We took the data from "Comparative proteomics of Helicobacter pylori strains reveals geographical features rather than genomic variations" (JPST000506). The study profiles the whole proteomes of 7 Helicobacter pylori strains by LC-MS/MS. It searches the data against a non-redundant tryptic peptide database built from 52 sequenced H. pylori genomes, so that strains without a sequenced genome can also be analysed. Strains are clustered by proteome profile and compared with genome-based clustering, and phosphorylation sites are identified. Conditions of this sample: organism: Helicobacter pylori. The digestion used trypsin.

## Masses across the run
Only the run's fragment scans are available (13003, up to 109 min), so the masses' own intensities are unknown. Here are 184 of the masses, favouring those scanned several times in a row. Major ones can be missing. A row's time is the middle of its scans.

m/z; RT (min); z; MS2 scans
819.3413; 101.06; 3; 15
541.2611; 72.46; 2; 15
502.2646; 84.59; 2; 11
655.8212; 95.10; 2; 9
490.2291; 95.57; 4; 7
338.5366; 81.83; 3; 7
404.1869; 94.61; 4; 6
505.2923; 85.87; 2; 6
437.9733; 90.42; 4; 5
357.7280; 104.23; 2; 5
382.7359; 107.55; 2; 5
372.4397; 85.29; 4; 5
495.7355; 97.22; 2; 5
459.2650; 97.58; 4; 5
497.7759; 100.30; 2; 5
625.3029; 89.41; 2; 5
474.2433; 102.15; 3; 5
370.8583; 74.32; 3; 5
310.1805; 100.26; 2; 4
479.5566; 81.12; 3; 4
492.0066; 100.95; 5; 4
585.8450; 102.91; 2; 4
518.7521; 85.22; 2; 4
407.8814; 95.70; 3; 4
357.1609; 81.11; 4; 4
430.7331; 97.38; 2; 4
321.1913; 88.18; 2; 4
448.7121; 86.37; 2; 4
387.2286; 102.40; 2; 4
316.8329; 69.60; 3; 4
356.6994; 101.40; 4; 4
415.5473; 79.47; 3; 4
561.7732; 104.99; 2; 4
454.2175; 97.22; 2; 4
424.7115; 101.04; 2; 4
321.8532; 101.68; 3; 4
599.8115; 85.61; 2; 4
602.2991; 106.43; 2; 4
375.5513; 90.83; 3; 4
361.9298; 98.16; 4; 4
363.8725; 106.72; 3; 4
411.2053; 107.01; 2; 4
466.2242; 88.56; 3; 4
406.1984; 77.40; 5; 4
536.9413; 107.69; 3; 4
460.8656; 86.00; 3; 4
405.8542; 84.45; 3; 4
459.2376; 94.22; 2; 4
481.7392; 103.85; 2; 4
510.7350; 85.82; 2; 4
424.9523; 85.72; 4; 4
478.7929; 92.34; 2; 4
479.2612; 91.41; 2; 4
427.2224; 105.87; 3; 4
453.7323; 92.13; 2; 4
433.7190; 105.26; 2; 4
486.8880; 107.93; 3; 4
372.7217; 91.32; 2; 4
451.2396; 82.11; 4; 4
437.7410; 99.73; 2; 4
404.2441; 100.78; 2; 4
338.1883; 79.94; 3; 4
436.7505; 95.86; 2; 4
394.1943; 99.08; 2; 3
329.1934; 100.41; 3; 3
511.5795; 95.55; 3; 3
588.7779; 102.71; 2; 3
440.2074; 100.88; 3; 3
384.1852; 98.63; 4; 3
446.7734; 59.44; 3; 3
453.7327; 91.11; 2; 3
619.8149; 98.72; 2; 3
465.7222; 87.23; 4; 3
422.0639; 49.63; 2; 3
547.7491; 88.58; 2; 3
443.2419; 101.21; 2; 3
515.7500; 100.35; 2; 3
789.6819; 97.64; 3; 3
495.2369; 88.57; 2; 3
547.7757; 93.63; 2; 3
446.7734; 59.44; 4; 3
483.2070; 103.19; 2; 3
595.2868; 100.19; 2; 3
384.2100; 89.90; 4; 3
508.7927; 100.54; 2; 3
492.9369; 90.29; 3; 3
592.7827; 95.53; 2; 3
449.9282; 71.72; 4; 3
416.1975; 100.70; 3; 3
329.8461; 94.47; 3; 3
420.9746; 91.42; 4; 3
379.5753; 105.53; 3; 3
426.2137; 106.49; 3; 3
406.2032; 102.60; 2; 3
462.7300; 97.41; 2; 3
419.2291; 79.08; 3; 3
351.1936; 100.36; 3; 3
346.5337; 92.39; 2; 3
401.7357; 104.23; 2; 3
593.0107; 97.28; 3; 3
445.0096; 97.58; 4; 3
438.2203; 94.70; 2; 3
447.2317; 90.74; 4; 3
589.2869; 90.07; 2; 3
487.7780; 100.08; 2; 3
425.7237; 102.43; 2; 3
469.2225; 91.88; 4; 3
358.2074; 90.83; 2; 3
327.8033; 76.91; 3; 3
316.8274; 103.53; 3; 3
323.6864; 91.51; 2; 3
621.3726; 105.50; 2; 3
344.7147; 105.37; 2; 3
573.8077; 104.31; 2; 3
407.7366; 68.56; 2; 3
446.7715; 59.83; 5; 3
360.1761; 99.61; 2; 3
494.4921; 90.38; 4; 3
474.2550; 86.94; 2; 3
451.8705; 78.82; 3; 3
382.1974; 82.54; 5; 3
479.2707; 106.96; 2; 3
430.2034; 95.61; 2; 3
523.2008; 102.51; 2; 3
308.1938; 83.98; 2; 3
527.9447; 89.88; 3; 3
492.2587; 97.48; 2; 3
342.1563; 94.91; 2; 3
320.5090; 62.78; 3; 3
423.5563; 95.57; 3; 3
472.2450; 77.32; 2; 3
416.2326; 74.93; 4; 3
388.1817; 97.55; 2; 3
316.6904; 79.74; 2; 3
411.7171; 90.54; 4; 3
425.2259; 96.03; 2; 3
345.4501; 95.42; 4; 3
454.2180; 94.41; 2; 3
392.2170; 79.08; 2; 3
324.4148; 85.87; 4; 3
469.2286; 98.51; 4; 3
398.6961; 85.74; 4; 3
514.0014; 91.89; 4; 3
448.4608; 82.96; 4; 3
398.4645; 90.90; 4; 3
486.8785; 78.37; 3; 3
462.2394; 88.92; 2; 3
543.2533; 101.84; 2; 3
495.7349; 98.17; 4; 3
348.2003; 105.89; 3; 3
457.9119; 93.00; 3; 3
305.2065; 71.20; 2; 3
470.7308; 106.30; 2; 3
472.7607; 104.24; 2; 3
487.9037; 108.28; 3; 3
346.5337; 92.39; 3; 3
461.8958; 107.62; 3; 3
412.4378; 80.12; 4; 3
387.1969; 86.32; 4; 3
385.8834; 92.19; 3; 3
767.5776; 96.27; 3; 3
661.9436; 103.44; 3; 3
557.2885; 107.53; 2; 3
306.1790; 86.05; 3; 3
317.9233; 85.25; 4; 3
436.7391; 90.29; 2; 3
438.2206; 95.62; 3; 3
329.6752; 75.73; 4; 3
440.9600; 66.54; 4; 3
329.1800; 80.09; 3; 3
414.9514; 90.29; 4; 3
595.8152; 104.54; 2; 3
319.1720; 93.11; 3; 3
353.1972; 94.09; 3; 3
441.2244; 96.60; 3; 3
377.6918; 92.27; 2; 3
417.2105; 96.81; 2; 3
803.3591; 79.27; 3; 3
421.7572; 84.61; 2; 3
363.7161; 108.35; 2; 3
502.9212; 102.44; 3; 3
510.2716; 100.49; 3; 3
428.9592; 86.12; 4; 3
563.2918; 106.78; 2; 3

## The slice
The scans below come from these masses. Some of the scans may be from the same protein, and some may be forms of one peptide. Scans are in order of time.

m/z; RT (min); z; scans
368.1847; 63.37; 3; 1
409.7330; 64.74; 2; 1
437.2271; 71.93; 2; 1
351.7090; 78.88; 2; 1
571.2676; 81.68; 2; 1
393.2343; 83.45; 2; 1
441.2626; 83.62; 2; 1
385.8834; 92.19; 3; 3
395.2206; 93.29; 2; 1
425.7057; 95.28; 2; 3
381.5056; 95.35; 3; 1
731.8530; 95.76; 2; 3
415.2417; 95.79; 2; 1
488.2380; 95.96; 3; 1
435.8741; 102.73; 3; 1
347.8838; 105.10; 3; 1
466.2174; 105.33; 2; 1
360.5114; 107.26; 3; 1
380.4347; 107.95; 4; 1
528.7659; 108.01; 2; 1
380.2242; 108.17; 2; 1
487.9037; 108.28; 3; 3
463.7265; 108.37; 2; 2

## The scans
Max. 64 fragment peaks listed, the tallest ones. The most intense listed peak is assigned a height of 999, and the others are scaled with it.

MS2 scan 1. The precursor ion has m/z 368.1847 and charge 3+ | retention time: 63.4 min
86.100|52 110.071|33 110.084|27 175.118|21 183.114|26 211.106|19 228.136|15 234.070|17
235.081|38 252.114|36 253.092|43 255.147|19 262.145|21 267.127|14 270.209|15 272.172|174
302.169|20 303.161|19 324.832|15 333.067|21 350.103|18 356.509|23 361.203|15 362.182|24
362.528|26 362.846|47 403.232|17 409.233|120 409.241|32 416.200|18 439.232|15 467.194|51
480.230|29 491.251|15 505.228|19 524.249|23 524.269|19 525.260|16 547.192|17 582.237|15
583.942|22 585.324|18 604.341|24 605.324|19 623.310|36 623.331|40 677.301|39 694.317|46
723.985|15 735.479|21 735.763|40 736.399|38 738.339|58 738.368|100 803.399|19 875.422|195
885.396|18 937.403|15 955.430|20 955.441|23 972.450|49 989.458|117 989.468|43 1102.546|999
Match: LNHDVDHPR (99%)
Protein: Glutamine--fructose-6-phosphate aminotransferase [isomerizing] (glmS, O26060)
Matched peaks: prec = 1102.546; y7 = 875.422; y2 = 272.172; y3 = 409.233; y8 = 989.458; y6 = 738.339; b6 = 694.317; y5 = 623.331; b6-17 = 677.301; H immonium = 110.071; prec-18^3 = 362.182; y4 = 524.249; y1 = 175.118; b2-17 = 211.106; y2-17 = 255.147; y5-18^2 = 303.161; y5-18 = 605.324; b2 = 228.136

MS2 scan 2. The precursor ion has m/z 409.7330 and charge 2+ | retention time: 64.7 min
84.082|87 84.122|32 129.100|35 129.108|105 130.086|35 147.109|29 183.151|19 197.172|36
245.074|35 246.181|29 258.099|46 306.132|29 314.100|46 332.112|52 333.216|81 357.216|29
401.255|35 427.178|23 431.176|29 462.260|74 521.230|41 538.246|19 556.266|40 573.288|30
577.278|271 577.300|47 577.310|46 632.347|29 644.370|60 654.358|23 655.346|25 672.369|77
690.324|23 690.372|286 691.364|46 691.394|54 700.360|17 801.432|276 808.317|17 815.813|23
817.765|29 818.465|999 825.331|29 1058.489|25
Match: KIDESVK (99%)
Protein: Ribosome-recycling factor (frr, P56398)
Matched peaks: prec = 818.465; y6 = 690.372; y5 = 577.278; K-17 immonium = 84.082; y3 = 333.216; b6 = 672.369; y4 = 462.260; a6 = 644.370; internal-DES = 332.112; internal-DES-18 = 314.100; b5-17 = 556.266; y1-17 = 130.086; b5 = 573.288; b3 = 357.216; y2 = 246.181; b6-17 = 655.346; b6-18 = 654.358

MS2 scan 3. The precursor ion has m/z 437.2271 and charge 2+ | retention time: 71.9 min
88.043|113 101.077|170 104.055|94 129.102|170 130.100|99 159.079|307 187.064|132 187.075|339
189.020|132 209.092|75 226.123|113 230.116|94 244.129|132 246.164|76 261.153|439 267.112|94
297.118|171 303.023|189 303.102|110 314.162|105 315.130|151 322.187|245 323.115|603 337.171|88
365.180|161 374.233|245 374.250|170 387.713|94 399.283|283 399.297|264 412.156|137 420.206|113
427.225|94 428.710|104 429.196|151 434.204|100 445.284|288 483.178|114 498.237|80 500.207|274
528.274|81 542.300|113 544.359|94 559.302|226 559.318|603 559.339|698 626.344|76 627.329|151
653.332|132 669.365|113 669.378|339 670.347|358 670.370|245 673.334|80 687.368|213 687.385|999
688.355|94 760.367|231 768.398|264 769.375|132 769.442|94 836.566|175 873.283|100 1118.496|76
Match: DAQNALNK (90%)
Protein: Putative outer membrane protein (oipA, Q8RNS4)
Matched peaks: y6 = 687.385; y5 = 559.318; y2 = 261.153; y6-17 = 670.347; b2 = 187.075; a2 = 159.079; y4 = 445.284; b5 = 500.207; y3 = 374.233; b3-18 = 297.118; y1-18 = 129.102; b3 = 315.130; y2-17 = 244.129; b5-17 = 483.178; y5-17 = 542.300; prec-17^2 = 428.710

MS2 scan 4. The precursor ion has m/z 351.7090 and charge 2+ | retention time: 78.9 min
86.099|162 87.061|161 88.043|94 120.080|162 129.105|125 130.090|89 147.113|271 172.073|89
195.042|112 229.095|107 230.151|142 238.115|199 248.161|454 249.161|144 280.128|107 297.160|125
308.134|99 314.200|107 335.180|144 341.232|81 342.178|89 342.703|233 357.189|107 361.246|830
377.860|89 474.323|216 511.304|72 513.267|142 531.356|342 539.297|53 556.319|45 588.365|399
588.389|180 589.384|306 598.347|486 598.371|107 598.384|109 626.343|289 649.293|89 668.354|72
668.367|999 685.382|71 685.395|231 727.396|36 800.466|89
Match: NGGIITK (99%)
Protein: Glutathione hydrolase proenzyme (BIZ48_07095, A0A1Q9JC25)
Matched peaks: y3 = 361.246; y2 = 248.161; y6 = 588.365; y5 = 531.356; y1 = 147.113; prec-18^2 = 342.703; y4 = 474.323; L/I immonium = 86.099; y2-18 = 230.151; b3 = 229.095; b4 = 342.178; b2 = 172.073; b6 = 556.319

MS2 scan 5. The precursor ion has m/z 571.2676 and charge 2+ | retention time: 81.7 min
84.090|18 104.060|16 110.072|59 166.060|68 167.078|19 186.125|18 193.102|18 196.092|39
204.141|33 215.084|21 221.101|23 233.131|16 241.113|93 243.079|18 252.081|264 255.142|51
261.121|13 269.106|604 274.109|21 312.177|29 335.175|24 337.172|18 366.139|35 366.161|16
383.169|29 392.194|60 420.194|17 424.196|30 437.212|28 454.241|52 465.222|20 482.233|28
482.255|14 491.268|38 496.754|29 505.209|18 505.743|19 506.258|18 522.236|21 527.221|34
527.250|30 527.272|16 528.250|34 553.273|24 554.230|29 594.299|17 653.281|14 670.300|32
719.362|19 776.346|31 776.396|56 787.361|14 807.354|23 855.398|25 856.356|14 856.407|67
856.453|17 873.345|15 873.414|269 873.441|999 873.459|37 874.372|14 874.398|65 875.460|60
Match: MHPGNNVGMGK (90%)
Protein: Large ribosomal subunit protein bL27 (rpmA, P56050)
Matched peaks: b2 = 269.106; y9 = 873.414; a2 = 241.113; y9-17 = 856.407; y4 = 392.194; H immonium = 110.072; y5 = 491.268; internal-PGNN = 383.169; y9^2 = 437.212; internal-PGNNV = 482.233; y3 = 335.175; b8 = 807.354; y7 = 719.362; y10^2 = 505.743; y2-18 = 186.125; b3 = 366.161

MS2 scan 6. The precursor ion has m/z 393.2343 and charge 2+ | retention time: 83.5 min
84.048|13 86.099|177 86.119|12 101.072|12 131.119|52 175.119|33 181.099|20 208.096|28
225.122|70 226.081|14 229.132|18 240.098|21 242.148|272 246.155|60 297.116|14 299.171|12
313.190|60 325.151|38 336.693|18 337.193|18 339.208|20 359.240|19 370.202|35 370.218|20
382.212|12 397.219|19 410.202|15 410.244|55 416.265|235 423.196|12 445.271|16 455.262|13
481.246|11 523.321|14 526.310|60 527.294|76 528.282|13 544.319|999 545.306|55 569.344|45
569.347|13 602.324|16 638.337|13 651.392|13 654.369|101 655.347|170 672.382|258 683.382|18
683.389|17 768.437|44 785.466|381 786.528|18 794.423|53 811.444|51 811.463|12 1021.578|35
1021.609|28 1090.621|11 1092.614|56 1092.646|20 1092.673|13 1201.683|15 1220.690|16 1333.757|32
Match: IQQGLAR (99%)
Protein: Valine--tRNA ligase (valS, A0ABD7CD51)
Matched peaks: y5 = 544.319; prec = 785.466; b2 = 242.148; y6 = 672.382; y4 = 416.265; L/I immonium = 86.099; y6-17 = 655.347; y5-17 = 527.294; b2-17 = 225.122; y2 = 246.155; b3 = 370.202; y1 = 175.119; y3 = 359.240; y2-17 = 229.132; y6^2 = 336.693; b4-17 = 410.202; Q immonium = 101.072; internal-QGL = 299.171

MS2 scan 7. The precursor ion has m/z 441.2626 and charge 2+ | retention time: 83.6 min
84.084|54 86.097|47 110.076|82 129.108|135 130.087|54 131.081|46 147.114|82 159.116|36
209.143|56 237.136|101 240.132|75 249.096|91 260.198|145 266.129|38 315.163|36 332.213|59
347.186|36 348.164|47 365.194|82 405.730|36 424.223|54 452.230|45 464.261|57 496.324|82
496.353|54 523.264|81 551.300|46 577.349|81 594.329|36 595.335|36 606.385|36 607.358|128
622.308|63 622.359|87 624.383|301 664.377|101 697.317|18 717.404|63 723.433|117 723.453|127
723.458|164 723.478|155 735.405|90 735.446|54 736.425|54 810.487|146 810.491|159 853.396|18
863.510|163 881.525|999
Match: ASVQHVLK (99%)
Protein: Type I glyceraldehyde-3-phosphate dehydrogenase (gap, A0A7K1NZP3)
Matched peaks: prec = 881.525; y5 = 624.383; y7 = 810.487; y2 = 260.198; y5-17 = 607.358; y6 = 723.453; b7 = 735.405; y4 = 496.324; y1 = 147.114; internal-VQH = 365.194; b5 = 523.264; b3-18 = 240.132; b7-18 = 717.404; internal-VQHV = 464.261; y1-17 = 130.087; L/I immonium = 86.097; a2 = 131.081; internal-SVQH = 452.230

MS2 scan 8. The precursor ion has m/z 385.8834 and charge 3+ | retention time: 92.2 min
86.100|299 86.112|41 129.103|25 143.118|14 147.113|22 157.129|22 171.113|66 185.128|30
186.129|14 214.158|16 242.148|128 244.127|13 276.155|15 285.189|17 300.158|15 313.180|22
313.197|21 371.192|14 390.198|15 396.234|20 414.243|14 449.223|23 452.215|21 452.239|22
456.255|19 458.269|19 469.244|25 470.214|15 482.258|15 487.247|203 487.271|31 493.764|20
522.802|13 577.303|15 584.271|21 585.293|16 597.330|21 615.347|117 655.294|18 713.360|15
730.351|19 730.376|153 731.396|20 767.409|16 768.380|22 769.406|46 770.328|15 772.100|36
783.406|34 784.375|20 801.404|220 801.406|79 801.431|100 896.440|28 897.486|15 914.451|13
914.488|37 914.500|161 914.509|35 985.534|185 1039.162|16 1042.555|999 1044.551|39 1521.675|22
Match: IGALADKPNEK (99%)
Protein: L-glutamate gamma-semialdehyde dehydrogenase (F7218_02085, A0A7K1NZN3)
Matched peaks: y10 = 1042.555; y4 = 487.247; y9 = 985.534; y8 = 914.500; y6 = 730.376; b3 = 242.148; y5 = 615.347; y7 = 801.406; b2 = 171.113; y7-18 = 783.406; internal-AL = 185.128; y1-18 = 129.103; y4-18 = 469.244; y1 = 147.113; y5-18 = 597.330; y7-17 = 784.375; a3 = 214.158; y3 = 390.198; y2 = 276.155; y6-17 = 713.360; internal-LAD = 300.158; a2 = 143.118; internal-ALAD = 371.192; y4^2 = 244.127

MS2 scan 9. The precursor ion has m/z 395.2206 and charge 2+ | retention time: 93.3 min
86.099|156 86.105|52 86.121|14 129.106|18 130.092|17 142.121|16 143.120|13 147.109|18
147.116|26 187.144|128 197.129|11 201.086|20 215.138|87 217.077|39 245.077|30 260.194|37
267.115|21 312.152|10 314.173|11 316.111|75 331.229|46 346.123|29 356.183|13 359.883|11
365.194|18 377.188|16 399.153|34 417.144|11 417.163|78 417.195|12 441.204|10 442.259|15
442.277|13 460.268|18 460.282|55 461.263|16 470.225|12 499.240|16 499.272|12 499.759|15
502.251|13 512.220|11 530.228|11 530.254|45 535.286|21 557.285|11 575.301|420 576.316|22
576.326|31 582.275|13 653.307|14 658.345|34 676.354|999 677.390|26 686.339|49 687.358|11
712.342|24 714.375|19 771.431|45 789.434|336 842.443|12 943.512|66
Match: ITDEAIK (98%)
Protein: Ribosome-recycling factor (frr, P56398)
Matched peaks: y6 = 676.354; y5 = 575.301; prec = 789.434; L/I immonium = 86.099; a2 = 187.144; b2 = 215.138; internal-TDEA = 417.163; internal-DEA = 316.111; y4 = 460.282; y3 = 331.229; b5 = 530.254; y2 = 260.194; y6-18 = 658.345; internal-DE = 245.077; internal-TDE = 346.123; internal-EA = 201.086; y4-18 = 442.259; a5 = 502.251; internal-EAI = 314.173; y5-18 = 557.285; b2-18 = 197.129; b3-18 = 312.152; b4-18 = 441.204

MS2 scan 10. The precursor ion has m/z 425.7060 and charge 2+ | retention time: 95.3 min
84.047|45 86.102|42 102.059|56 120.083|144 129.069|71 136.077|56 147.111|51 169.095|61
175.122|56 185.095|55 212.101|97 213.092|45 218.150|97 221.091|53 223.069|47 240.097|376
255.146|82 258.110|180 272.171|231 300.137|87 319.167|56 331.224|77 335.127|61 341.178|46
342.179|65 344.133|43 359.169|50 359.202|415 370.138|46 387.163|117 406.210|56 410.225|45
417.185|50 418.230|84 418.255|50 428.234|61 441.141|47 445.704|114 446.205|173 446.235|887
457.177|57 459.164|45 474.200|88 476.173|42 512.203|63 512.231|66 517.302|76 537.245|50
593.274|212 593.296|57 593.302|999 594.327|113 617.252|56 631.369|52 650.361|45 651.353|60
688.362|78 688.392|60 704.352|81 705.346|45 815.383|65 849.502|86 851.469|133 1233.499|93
Match: EQFSSPR (95%)
Protein: a variant or close relative of DNA gyrase subunit A (gyrA, A0A6S6PIN4)
Matched peaks: y5 = 593.302; y4 = 446.235; y3 = 359.202; b2-18 = 240.097; y2 = 272.171; b2 = 258.110; b3-18 = 387.163; b4-18 = 474.200; y2-17 = 255.146; y3-17 = 342.179

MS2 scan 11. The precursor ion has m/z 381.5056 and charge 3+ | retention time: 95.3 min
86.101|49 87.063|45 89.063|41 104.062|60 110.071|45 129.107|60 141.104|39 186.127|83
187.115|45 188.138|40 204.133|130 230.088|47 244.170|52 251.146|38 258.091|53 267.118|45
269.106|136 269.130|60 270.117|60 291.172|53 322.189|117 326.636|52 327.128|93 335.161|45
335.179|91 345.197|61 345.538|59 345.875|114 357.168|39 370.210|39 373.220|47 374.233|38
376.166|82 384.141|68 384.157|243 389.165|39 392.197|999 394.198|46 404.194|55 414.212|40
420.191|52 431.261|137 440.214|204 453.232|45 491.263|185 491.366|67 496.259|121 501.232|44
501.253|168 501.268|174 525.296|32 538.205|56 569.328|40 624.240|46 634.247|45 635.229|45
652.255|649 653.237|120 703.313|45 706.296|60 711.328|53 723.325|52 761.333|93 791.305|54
Relative to scan 5, the neutral mass is about 0.97 Da heavier. Recurring here: scan 5's b2, y3, y4 and y5.
Match: MHPGN[Deamidated]NVGMGK (65%); or MHPGNN[Deamidated]VGMGK (25%)
These differ only in where the modification sits.
Protein: Large ribosomal subunit protein bL27 (rpmA, P56050)
Matched peaks under the best match: y4 = 392.197; b6 = 652.255; y5 = 491.263; b2 = 269.106; y2 = 204.133; y3 = 335.179; b7^2 = 376.166; b5 = 538.205; b8-17 = 791.305; y7-17 = 703.313; H immonium = 110.071; b6-18 = 634.247; b6-17 = 635.229

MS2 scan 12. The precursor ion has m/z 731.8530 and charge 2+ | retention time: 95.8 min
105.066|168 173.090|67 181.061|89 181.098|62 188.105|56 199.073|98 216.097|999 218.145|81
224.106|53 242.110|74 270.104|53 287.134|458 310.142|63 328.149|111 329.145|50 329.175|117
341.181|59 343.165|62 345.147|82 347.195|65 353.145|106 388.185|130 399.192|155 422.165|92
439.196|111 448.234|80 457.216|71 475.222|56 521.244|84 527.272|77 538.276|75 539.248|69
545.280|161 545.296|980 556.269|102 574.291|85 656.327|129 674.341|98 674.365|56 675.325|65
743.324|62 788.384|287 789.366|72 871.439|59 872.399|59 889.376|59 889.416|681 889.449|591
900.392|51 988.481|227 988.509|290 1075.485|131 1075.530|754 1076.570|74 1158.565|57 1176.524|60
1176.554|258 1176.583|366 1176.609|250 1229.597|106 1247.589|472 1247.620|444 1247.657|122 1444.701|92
Match: SQATSVTNEPTEAK (99%)
Protein: a variant or close relative of Cag pathogenicity island protein (cag1, A5JGK2)
Matched peaks: b2 = 216.097; y5 = 545.296; y10 = 1075.530; y8 = 889.416; b3 = 287.134; y12 = 1247.620; y11 = 1176.583; y7 = 788.384; y9 = 988.481; internal-PTEA = 399.192; b4 = 388.185; y6-18 = 656.327; y3-18 = 329.175; y12-18 = 1229.597; b6-18 = 556.269; b2-17 = 199.073; y6 = 674.341; b6 = 574.291; y4 = 448.234; y5-18 = 527.272; y10^2 = 538.276; b8 = 789.366; y3 = 347.195; b7 = 675.325; y8-17 = 872.399; y11-18 = 1158.565; a2 = 188.105; b5 = 475.222; b3-17 = 270.104; b9-18 = 900.392

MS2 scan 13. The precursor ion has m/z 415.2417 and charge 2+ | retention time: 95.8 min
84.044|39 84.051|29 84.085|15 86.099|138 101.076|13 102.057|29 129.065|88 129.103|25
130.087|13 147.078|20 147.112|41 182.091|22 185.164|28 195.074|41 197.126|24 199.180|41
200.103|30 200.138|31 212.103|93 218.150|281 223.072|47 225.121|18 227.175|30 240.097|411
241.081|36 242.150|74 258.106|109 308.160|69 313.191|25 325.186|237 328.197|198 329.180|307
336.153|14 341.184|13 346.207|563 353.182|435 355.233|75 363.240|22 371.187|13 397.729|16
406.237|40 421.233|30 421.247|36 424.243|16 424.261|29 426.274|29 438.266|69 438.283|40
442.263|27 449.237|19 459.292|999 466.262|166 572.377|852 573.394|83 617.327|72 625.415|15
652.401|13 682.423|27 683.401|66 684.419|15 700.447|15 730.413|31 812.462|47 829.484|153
Match: EQIIQAK (75%); or EQILQAK (20%)
The sequence fits with Ile and with Leu.
Protein: Hop family outer membrane protein HopE (hopE, A0A0L0Q522)
Matched peaks under the best match: y4 = 459.292; y5 = 572.377; y3 = 346.207; b3-18 = 353.182; b2-18 = 240.097; y3-17 = 329.180; y2 = 218.150; y3-18 = 328.197; b4-18 = 466.262; L/I immonium = 86.099; b2 = 258.106; internal-QII = 355.233; internal-QI = 242.150; y6-17 = 683.401; y1 = 147.112; internal-II-28 = 199.180; prec-18^2 = 406.237; E-18 immonium = 84.044; b2-17 = 241.081; y2-18 = 200.138; internal-II = 227.175; internal-QA = 200.103; y4-17 = 442.263; y1-18 = 129.103; y6 = 700.447; y1-17 = 130.087; b3 = 371.187

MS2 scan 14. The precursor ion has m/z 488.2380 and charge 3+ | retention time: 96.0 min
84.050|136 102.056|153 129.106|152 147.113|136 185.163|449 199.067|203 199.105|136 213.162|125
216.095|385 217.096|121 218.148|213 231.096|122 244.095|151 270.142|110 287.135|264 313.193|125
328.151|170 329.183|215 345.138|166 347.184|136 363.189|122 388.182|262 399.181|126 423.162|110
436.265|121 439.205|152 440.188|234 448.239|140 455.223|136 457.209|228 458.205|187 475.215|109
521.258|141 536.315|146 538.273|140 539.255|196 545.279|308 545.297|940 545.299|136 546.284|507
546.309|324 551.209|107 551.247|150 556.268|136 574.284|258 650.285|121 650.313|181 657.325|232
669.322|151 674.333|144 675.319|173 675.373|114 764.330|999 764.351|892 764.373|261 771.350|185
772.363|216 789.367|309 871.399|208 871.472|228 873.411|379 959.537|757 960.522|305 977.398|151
The same neutral mass as scan 12, at another charge and at about the same time. The peaks in common include scan 12's b5, b6, b7, b8, y4, y5, y6 and y10^2.
Match: SQATSVTNEPTEAK (99%)
Protein: a variant or close relative of Cag pathogenicity island protein (cag1, A5JGK2)
Matched peaks: y5 = 545.297; a6 = 546.284; b2 = 216.095; b8 = 789.367; b3 = 287.135; b4 = 388.182; b6 = 574.284; b7-18 = 657.325; b5-18 = 457.209; y3-18 = 329.183; y2 = 218.148; y8-18 = 871.399; b8-18 = 771.350; b7 = 675.319; internal-EPT = 328.151; internal-TNE = 345.138; E immonium = 102.056; y6 = 674.333; y4 = 448.239; y10^2 = 538.273; y1 = 147.113; b6-18 = 556.268; b5 = 475.215

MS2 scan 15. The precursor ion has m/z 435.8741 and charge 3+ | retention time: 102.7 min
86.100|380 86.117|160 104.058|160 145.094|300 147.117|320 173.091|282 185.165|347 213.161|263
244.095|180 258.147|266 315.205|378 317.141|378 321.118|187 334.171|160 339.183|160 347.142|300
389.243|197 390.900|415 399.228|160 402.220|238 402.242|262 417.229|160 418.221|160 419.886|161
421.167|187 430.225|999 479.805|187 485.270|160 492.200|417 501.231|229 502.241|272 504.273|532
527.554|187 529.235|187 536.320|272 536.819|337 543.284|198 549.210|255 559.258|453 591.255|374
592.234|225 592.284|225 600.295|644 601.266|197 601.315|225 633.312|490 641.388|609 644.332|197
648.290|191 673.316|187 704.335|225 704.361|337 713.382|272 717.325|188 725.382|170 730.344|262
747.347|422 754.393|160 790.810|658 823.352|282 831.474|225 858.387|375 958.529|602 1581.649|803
Match: RC[Carbamidomethyl]IENEDIEK (99%)
Protein: Flagellar secretion chaperone FliS (fliS, A0AAE7DUB1)
Matched peaks: b3 = 430.225; y4 = 504.273; y5 = 633.312; b4 = 559.258; y6 = 747.347; b2 = 317.141; y7-18 = 858.387; y2-18 = 258.147; y6-17 = 730.344; a3 = 402.220; y3 = 389.243; b5 = 673.316

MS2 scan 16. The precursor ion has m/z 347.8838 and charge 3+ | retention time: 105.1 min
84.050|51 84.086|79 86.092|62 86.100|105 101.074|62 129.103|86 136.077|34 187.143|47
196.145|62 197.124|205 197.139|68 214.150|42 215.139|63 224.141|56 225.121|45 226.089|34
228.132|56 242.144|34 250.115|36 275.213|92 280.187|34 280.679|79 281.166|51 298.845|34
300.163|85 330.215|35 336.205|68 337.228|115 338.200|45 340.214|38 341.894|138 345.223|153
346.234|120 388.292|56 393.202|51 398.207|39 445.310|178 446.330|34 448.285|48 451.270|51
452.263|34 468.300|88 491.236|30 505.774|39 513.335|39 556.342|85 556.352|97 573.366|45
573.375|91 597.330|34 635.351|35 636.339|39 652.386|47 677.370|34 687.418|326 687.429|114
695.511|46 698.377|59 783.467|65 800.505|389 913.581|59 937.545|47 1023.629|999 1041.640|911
Match: QLLNQGIKK (99%)
Protein: Valine--tRNA ligase (valS, A0ABD7CD51)
Matched peaks: prec = 1041.640; y7 = 800.505; y6 = 687.418; y4 = 445.310; b3-18 = 337.228; y2 = 275.213; y5 = 573.375; y1-18 = 129.103; y5-17 = 556.342; y7-17 = 783.467; y8 = 913.581; b2-18 = 224.141; y3 = 388.292; b4-18 = 451.270; b2-17 = 225.121; b6-18 = 636.339; b5 = 597.330

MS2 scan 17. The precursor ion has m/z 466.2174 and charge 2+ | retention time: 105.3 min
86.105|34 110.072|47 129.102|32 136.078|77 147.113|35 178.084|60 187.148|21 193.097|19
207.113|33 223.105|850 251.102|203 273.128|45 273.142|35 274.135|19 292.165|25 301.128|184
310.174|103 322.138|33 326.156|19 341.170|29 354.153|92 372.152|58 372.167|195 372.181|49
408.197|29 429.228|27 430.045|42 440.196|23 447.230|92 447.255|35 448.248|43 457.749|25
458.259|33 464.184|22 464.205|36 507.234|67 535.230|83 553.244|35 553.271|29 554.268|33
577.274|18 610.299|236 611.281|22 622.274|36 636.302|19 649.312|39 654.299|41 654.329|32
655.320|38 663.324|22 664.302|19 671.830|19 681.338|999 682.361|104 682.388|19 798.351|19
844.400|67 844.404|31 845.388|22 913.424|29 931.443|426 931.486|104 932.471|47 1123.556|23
Match: SYAYHYK (99%)
Protein: L-glutamate gamma-semialdehyde dehydrogenase (F7218_02085, A0A7K1NZN3)
Matched peaks: y5 = 681.338; a2 = 223.105; y4 = 610.299; b2 = 251.102; internal-AYH = 372.167; internal-YH = 301.128; y2 = 310.174; y3 = 447.230; internal-YAYH = 535.230; Y immonium = 136.078; y6 = 844.400; H immonium = 110.072; b5 = 622.274; y1 = 147.113; b3 = 322.138; y1-18 = 129.102; y5^2 = 341.170; y2-18 = 292.165; y5-17 = 664.302

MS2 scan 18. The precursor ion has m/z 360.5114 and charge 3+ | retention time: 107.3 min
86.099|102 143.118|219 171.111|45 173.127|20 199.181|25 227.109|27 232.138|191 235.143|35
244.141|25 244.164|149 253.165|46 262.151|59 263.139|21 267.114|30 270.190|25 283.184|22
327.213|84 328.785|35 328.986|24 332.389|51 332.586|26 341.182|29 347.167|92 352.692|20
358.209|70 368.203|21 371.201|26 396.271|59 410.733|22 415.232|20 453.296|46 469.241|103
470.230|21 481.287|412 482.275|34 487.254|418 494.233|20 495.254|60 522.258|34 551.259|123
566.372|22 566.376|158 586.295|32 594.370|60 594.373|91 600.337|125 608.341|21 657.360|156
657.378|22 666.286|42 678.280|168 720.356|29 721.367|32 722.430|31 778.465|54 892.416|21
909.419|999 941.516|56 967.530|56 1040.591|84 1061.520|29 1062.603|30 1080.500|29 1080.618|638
Match: GISRN[Deamidated]GFDGR (98%)
Protein: Large ribosomal subunit protein uL5 (rplE, Q9ZJS4)
Matched peaks: y8 = 909.419; a2 = 143.118; y2 = 232.138; y5 = 551.259; L/I immonium = 86.099; y3 = 347.167; b2 = 171.111; y6 = 666.286; b6 = 586.295; y4 = 494.233

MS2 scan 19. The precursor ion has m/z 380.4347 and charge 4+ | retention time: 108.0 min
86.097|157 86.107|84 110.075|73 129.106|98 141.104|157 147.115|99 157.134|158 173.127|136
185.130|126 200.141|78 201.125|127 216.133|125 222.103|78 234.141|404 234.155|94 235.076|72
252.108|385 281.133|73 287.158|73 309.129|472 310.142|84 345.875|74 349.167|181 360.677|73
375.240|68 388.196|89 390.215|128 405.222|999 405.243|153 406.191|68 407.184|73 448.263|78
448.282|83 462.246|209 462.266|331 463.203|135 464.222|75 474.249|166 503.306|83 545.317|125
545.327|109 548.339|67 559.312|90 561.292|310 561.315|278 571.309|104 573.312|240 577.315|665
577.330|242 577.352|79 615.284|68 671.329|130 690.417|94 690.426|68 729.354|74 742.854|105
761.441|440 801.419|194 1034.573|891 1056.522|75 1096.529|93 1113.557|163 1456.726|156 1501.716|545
Match: [Carbamidomethyl]-HNPGGTNINWHSK (40%); or H[Carbamidomethyl]NPGGTNINWHSK (10%)
These differ only in where the modification sits.
Protein: Hop family outer membrane protein HopE (hopE, A0A0L0Q522), if the peptide is right
Matched peaks under the best match: b2 = 309.129; y2 = 234.141; b5-17^2 = 252.108; y10 = 1113.557; L/I immonium = 86.097; b4 = 463.203; y5 = 671.329; y2-18 = 216.133; y1 = 147.115; y10-17 = 1096.529; y9 = 1056.522; a2 = 281.133; b3 = 406.191

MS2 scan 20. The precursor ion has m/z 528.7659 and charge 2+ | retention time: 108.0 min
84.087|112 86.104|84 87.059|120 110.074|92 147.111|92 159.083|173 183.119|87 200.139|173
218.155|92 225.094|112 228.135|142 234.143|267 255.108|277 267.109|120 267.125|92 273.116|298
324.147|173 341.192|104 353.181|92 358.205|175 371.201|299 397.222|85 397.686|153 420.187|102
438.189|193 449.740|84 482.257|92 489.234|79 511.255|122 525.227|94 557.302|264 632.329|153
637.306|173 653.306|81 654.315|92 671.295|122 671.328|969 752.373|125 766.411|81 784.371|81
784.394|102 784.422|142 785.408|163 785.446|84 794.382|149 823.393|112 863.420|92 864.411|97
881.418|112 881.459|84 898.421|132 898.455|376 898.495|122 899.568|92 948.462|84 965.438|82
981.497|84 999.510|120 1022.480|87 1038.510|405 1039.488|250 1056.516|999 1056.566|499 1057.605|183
Match: GTNINWHSK (99%)
Protein: Hop family outer membrane protein HopE (hopE, A0A0L0Q522)
Matched peaks: y5 = 671.328; y7 = 898.455; y3 = 371.201; b3 = 273.116; b3-18 = 255.108; y2 = 234.143; internal-NWH = 438.189; y6 = 784.422; y8 = 999.510; y7-17 = 881.418; b7 = 823.393; H immonium = 110.074; y1 = 147.111; y8-18 = 981.497; y5-18 = 653.306; y6-18 = 766.411

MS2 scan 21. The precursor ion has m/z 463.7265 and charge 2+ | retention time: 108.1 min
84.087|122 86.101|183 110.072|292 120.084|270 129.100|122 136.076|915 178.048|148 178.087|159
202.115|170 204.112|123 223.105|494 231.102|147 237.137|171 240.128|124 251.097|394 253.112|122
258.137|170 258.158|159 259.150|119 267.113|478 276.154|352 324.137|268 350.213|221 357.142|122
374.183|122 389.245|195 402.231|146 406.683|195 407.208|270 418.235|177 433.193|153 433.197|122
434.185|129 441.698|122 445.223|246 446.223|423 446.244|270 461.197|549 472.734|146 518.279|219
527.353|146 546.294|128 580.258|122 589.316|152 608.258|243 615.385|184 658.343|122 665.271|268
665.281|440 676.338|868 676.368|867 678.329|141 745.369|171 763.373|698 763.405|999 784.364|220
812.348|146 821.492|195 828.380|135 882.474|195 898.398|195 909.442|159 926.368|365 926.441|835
Match: YSSAELEK (99%)
Protein: S-adenosylmethionine synthase (metK, P56460)
Matched peaks: Y immonium = 136.076; y6 = 676.338; prec = 926.441; y7 = 763.373; a2 = 223.105; b2 = 251.097; y2 = 276.154; y4 = 518.279; y3 = 389.245; y7-18 = 745.369; y5 = 589.316; y1-18 = 129.100; y6-18 = 658.343

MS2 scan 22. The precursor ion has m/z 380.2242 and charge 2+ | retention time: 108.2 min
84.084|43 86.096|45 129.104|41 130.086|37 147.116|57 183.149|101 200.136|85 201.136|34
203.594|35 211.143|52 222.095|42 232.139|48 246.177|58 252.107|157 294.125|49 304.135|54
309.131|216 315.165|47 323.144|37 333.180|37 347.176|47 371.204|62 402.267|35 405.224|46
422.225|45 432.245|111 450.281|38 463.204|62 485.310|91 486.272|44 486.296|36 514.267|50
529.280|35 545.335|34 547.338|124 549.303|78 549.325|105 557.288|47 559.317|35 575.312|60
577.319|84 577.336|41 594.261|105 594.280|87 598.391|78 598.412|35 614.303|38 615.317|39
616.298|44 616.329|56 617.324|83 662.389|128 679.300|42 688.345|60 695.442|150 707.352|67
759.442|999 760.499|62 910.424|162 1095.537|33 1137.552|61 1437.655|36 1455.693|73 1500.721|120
Match: PLM[Oxidation]GVVK (70%)
Protein: Co-chaperonin GroES (groES, P0A0R3), if the peptide is right
Matched peaks: prec = 759.442; y6 = 662.389; a2 = 183.149; y6-64 = 598.391; y5 = 549.303; y2 = 246.177; b2 = 211.143; b5 = 514.267; L/I immonium = 86.096; a5 = 486.272; y1-17 = 130.086; y4 = 402.267

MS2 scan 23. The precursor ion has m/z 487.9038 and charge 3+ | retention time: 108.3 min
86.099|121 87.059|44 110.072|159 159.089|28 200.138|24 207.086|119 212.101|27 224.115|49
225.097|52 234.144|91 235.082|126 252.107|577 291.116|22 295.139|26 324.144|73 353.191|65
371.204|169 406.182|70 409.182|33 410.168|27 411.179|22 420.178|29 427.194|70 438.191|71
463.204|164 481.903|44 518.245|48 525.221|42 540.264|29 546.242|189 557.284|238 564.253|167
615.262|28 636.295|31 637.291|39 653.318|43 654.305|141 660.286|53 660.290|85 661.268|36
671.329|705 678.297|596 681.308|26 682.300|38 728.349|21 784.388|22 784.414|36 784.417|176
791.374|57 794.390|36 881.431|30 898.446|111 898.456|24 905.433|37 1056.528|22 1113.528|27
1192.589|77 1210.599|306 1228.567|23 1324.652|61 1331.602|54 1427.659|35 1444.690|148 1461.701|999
Compared with scan 20, the neutral mass is about 405.17 Da heavier. Recurring here: scan 20's y2, y3, y5, y6 and y7. Shifted by that mass: scan 20's b3 to 678.297 (b7 here), b7 to 1228.567 (b11 here).
Match: HNPGGTNINWHSK (99%)
Protein: Hop family outer membrane protein HopE (hopE, A0A0L0Q522)
Matched peaks: prec = 1461.701; y5 = 671.329; b7 = 678.297; b2 = 252.107; y11 = 1210.599; y4 = 557.284; b6-18 = 546.242; y3 = 371.204; b6 = 564.253; b5 = 463.204; H immonium = 110.072; y5-17 = 654.305; b2-17 = 235.082; L/I immonium = 86.099; internal-HS-18 = 207.086; y2 = 234.144; y11-18 = 1192.589; internal-WH = 324.144; internal-NWH = 438.191; internal-PGGTN = 427.194; b4 = 406.182; y3-18 = 353.191; y12 = 1324.652; b8 = 791.374; b7-18 = 660.286; internal-HS = 225.097; a2 = 224.115; prec-18^3 = 481.903; y5-18 = 653.318; internal-NWHS = 525.221; b9 = 905.433; b7-17 = 661.268; y6 = 784.414; y7-17 = 881.431; y4-17 = 540.264; internal-NP = 212.101; y10 = 1113.528; y7 = 898.456; b11 = 1228.567; internal-WHS = 411.179; y9 = 1056.528

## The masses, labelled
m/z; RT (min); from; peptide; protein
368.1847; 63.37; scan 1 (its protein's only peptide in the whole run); LNHDVDHPR; glmS (rests on one peptide)
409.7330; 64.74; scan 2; KIDESVK; frr
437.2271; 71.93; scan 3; DAQNALNK; oipA
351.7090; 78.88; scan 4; NGGIITK; Glutathione hydrolase proenzyme (A0A1Q9JC25)
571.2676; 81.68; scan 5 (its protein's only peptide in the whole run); MHPGNNVGMGK; rpmA (rests on one peptide)
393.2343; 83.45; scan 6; IQQGLAR; valS
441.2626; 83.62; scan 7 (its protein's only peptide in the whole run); ASVQHVLK; gap (rests on one peptide)
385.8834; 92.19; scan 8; IGALADKPNEK; L-glutamate gamma-semialdehyde dehydrogenase (A0A7K1NZN3)
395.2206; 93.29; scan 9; ITDEAIK; frr
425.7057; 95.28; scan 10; EQFSSPR; a variant or close relative of gyrA
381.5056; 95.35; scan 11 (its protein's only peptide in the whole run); MHPGN[Deamidated]NVGMGK (site uncertain); rpmA (rests on one peptide)
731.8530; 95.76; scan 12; SQATSVTNEPTEAK; a variant or close relative of cag1
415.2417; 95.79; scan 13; EQIIQAK (I or L uncertain); hopE
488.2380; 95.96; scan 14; SQATSVTNEPTEAK; a variant or close relative of cag1
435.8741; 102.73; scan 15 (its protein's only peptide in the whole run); RC[Carbamidomethyl]IENEDIEK; fliS (rests on one peptide)
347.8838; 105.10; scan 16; QLLNQGIKK; valS
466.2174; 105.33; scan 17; SYAYHYK; L-glutamate gamma-semialdehyde dehydrogenase (A0A7K1NZN3)
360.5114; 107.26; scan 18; GISRN[Deamidated]GFDGR; rplE
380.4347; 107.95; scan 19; [Carbamidomethyl]-HNPGGTNINWHSK (only a guess); hopE, if the peptide is right
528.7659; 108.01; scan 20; GTNINWHSK; hopE
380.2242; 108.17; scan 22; PLM[Oxidation]GVVK (uncertain); groES, if the peptide is right
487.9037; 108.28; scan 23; HNPGGTNINWHSK; hopE
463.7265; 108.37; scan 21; YSSAELEK; metK

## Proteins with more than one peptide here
- Scans 2 and 9: 2 peptides of Ribosome-recycling factor (frr, P56398). These scans cover residues 163-176 of its 185 residues.
- Scans 6 and 16: 2 peptides of Valine--tRNA ligase (valS, A0ABD7CD51). These scans cover residues 100-108 and 377-383 of its 872 residues.
- Scans 8 and 17: 2 peptides of L-glutamate gamma-semialdehyde dehydrogenase (F7218_02085, A0A7K1NZN3). These scans cover residues 815-825 and 1007-1013 of its 1185 residues.
- Scans 13, 20 and 23: 3 peptides of Hop family outer membrane protein HopE (hopE, A0A0L0Q522). These scans cover residues 67-79 and 183-189 of its 273 residues. Scan 19 may belong here too.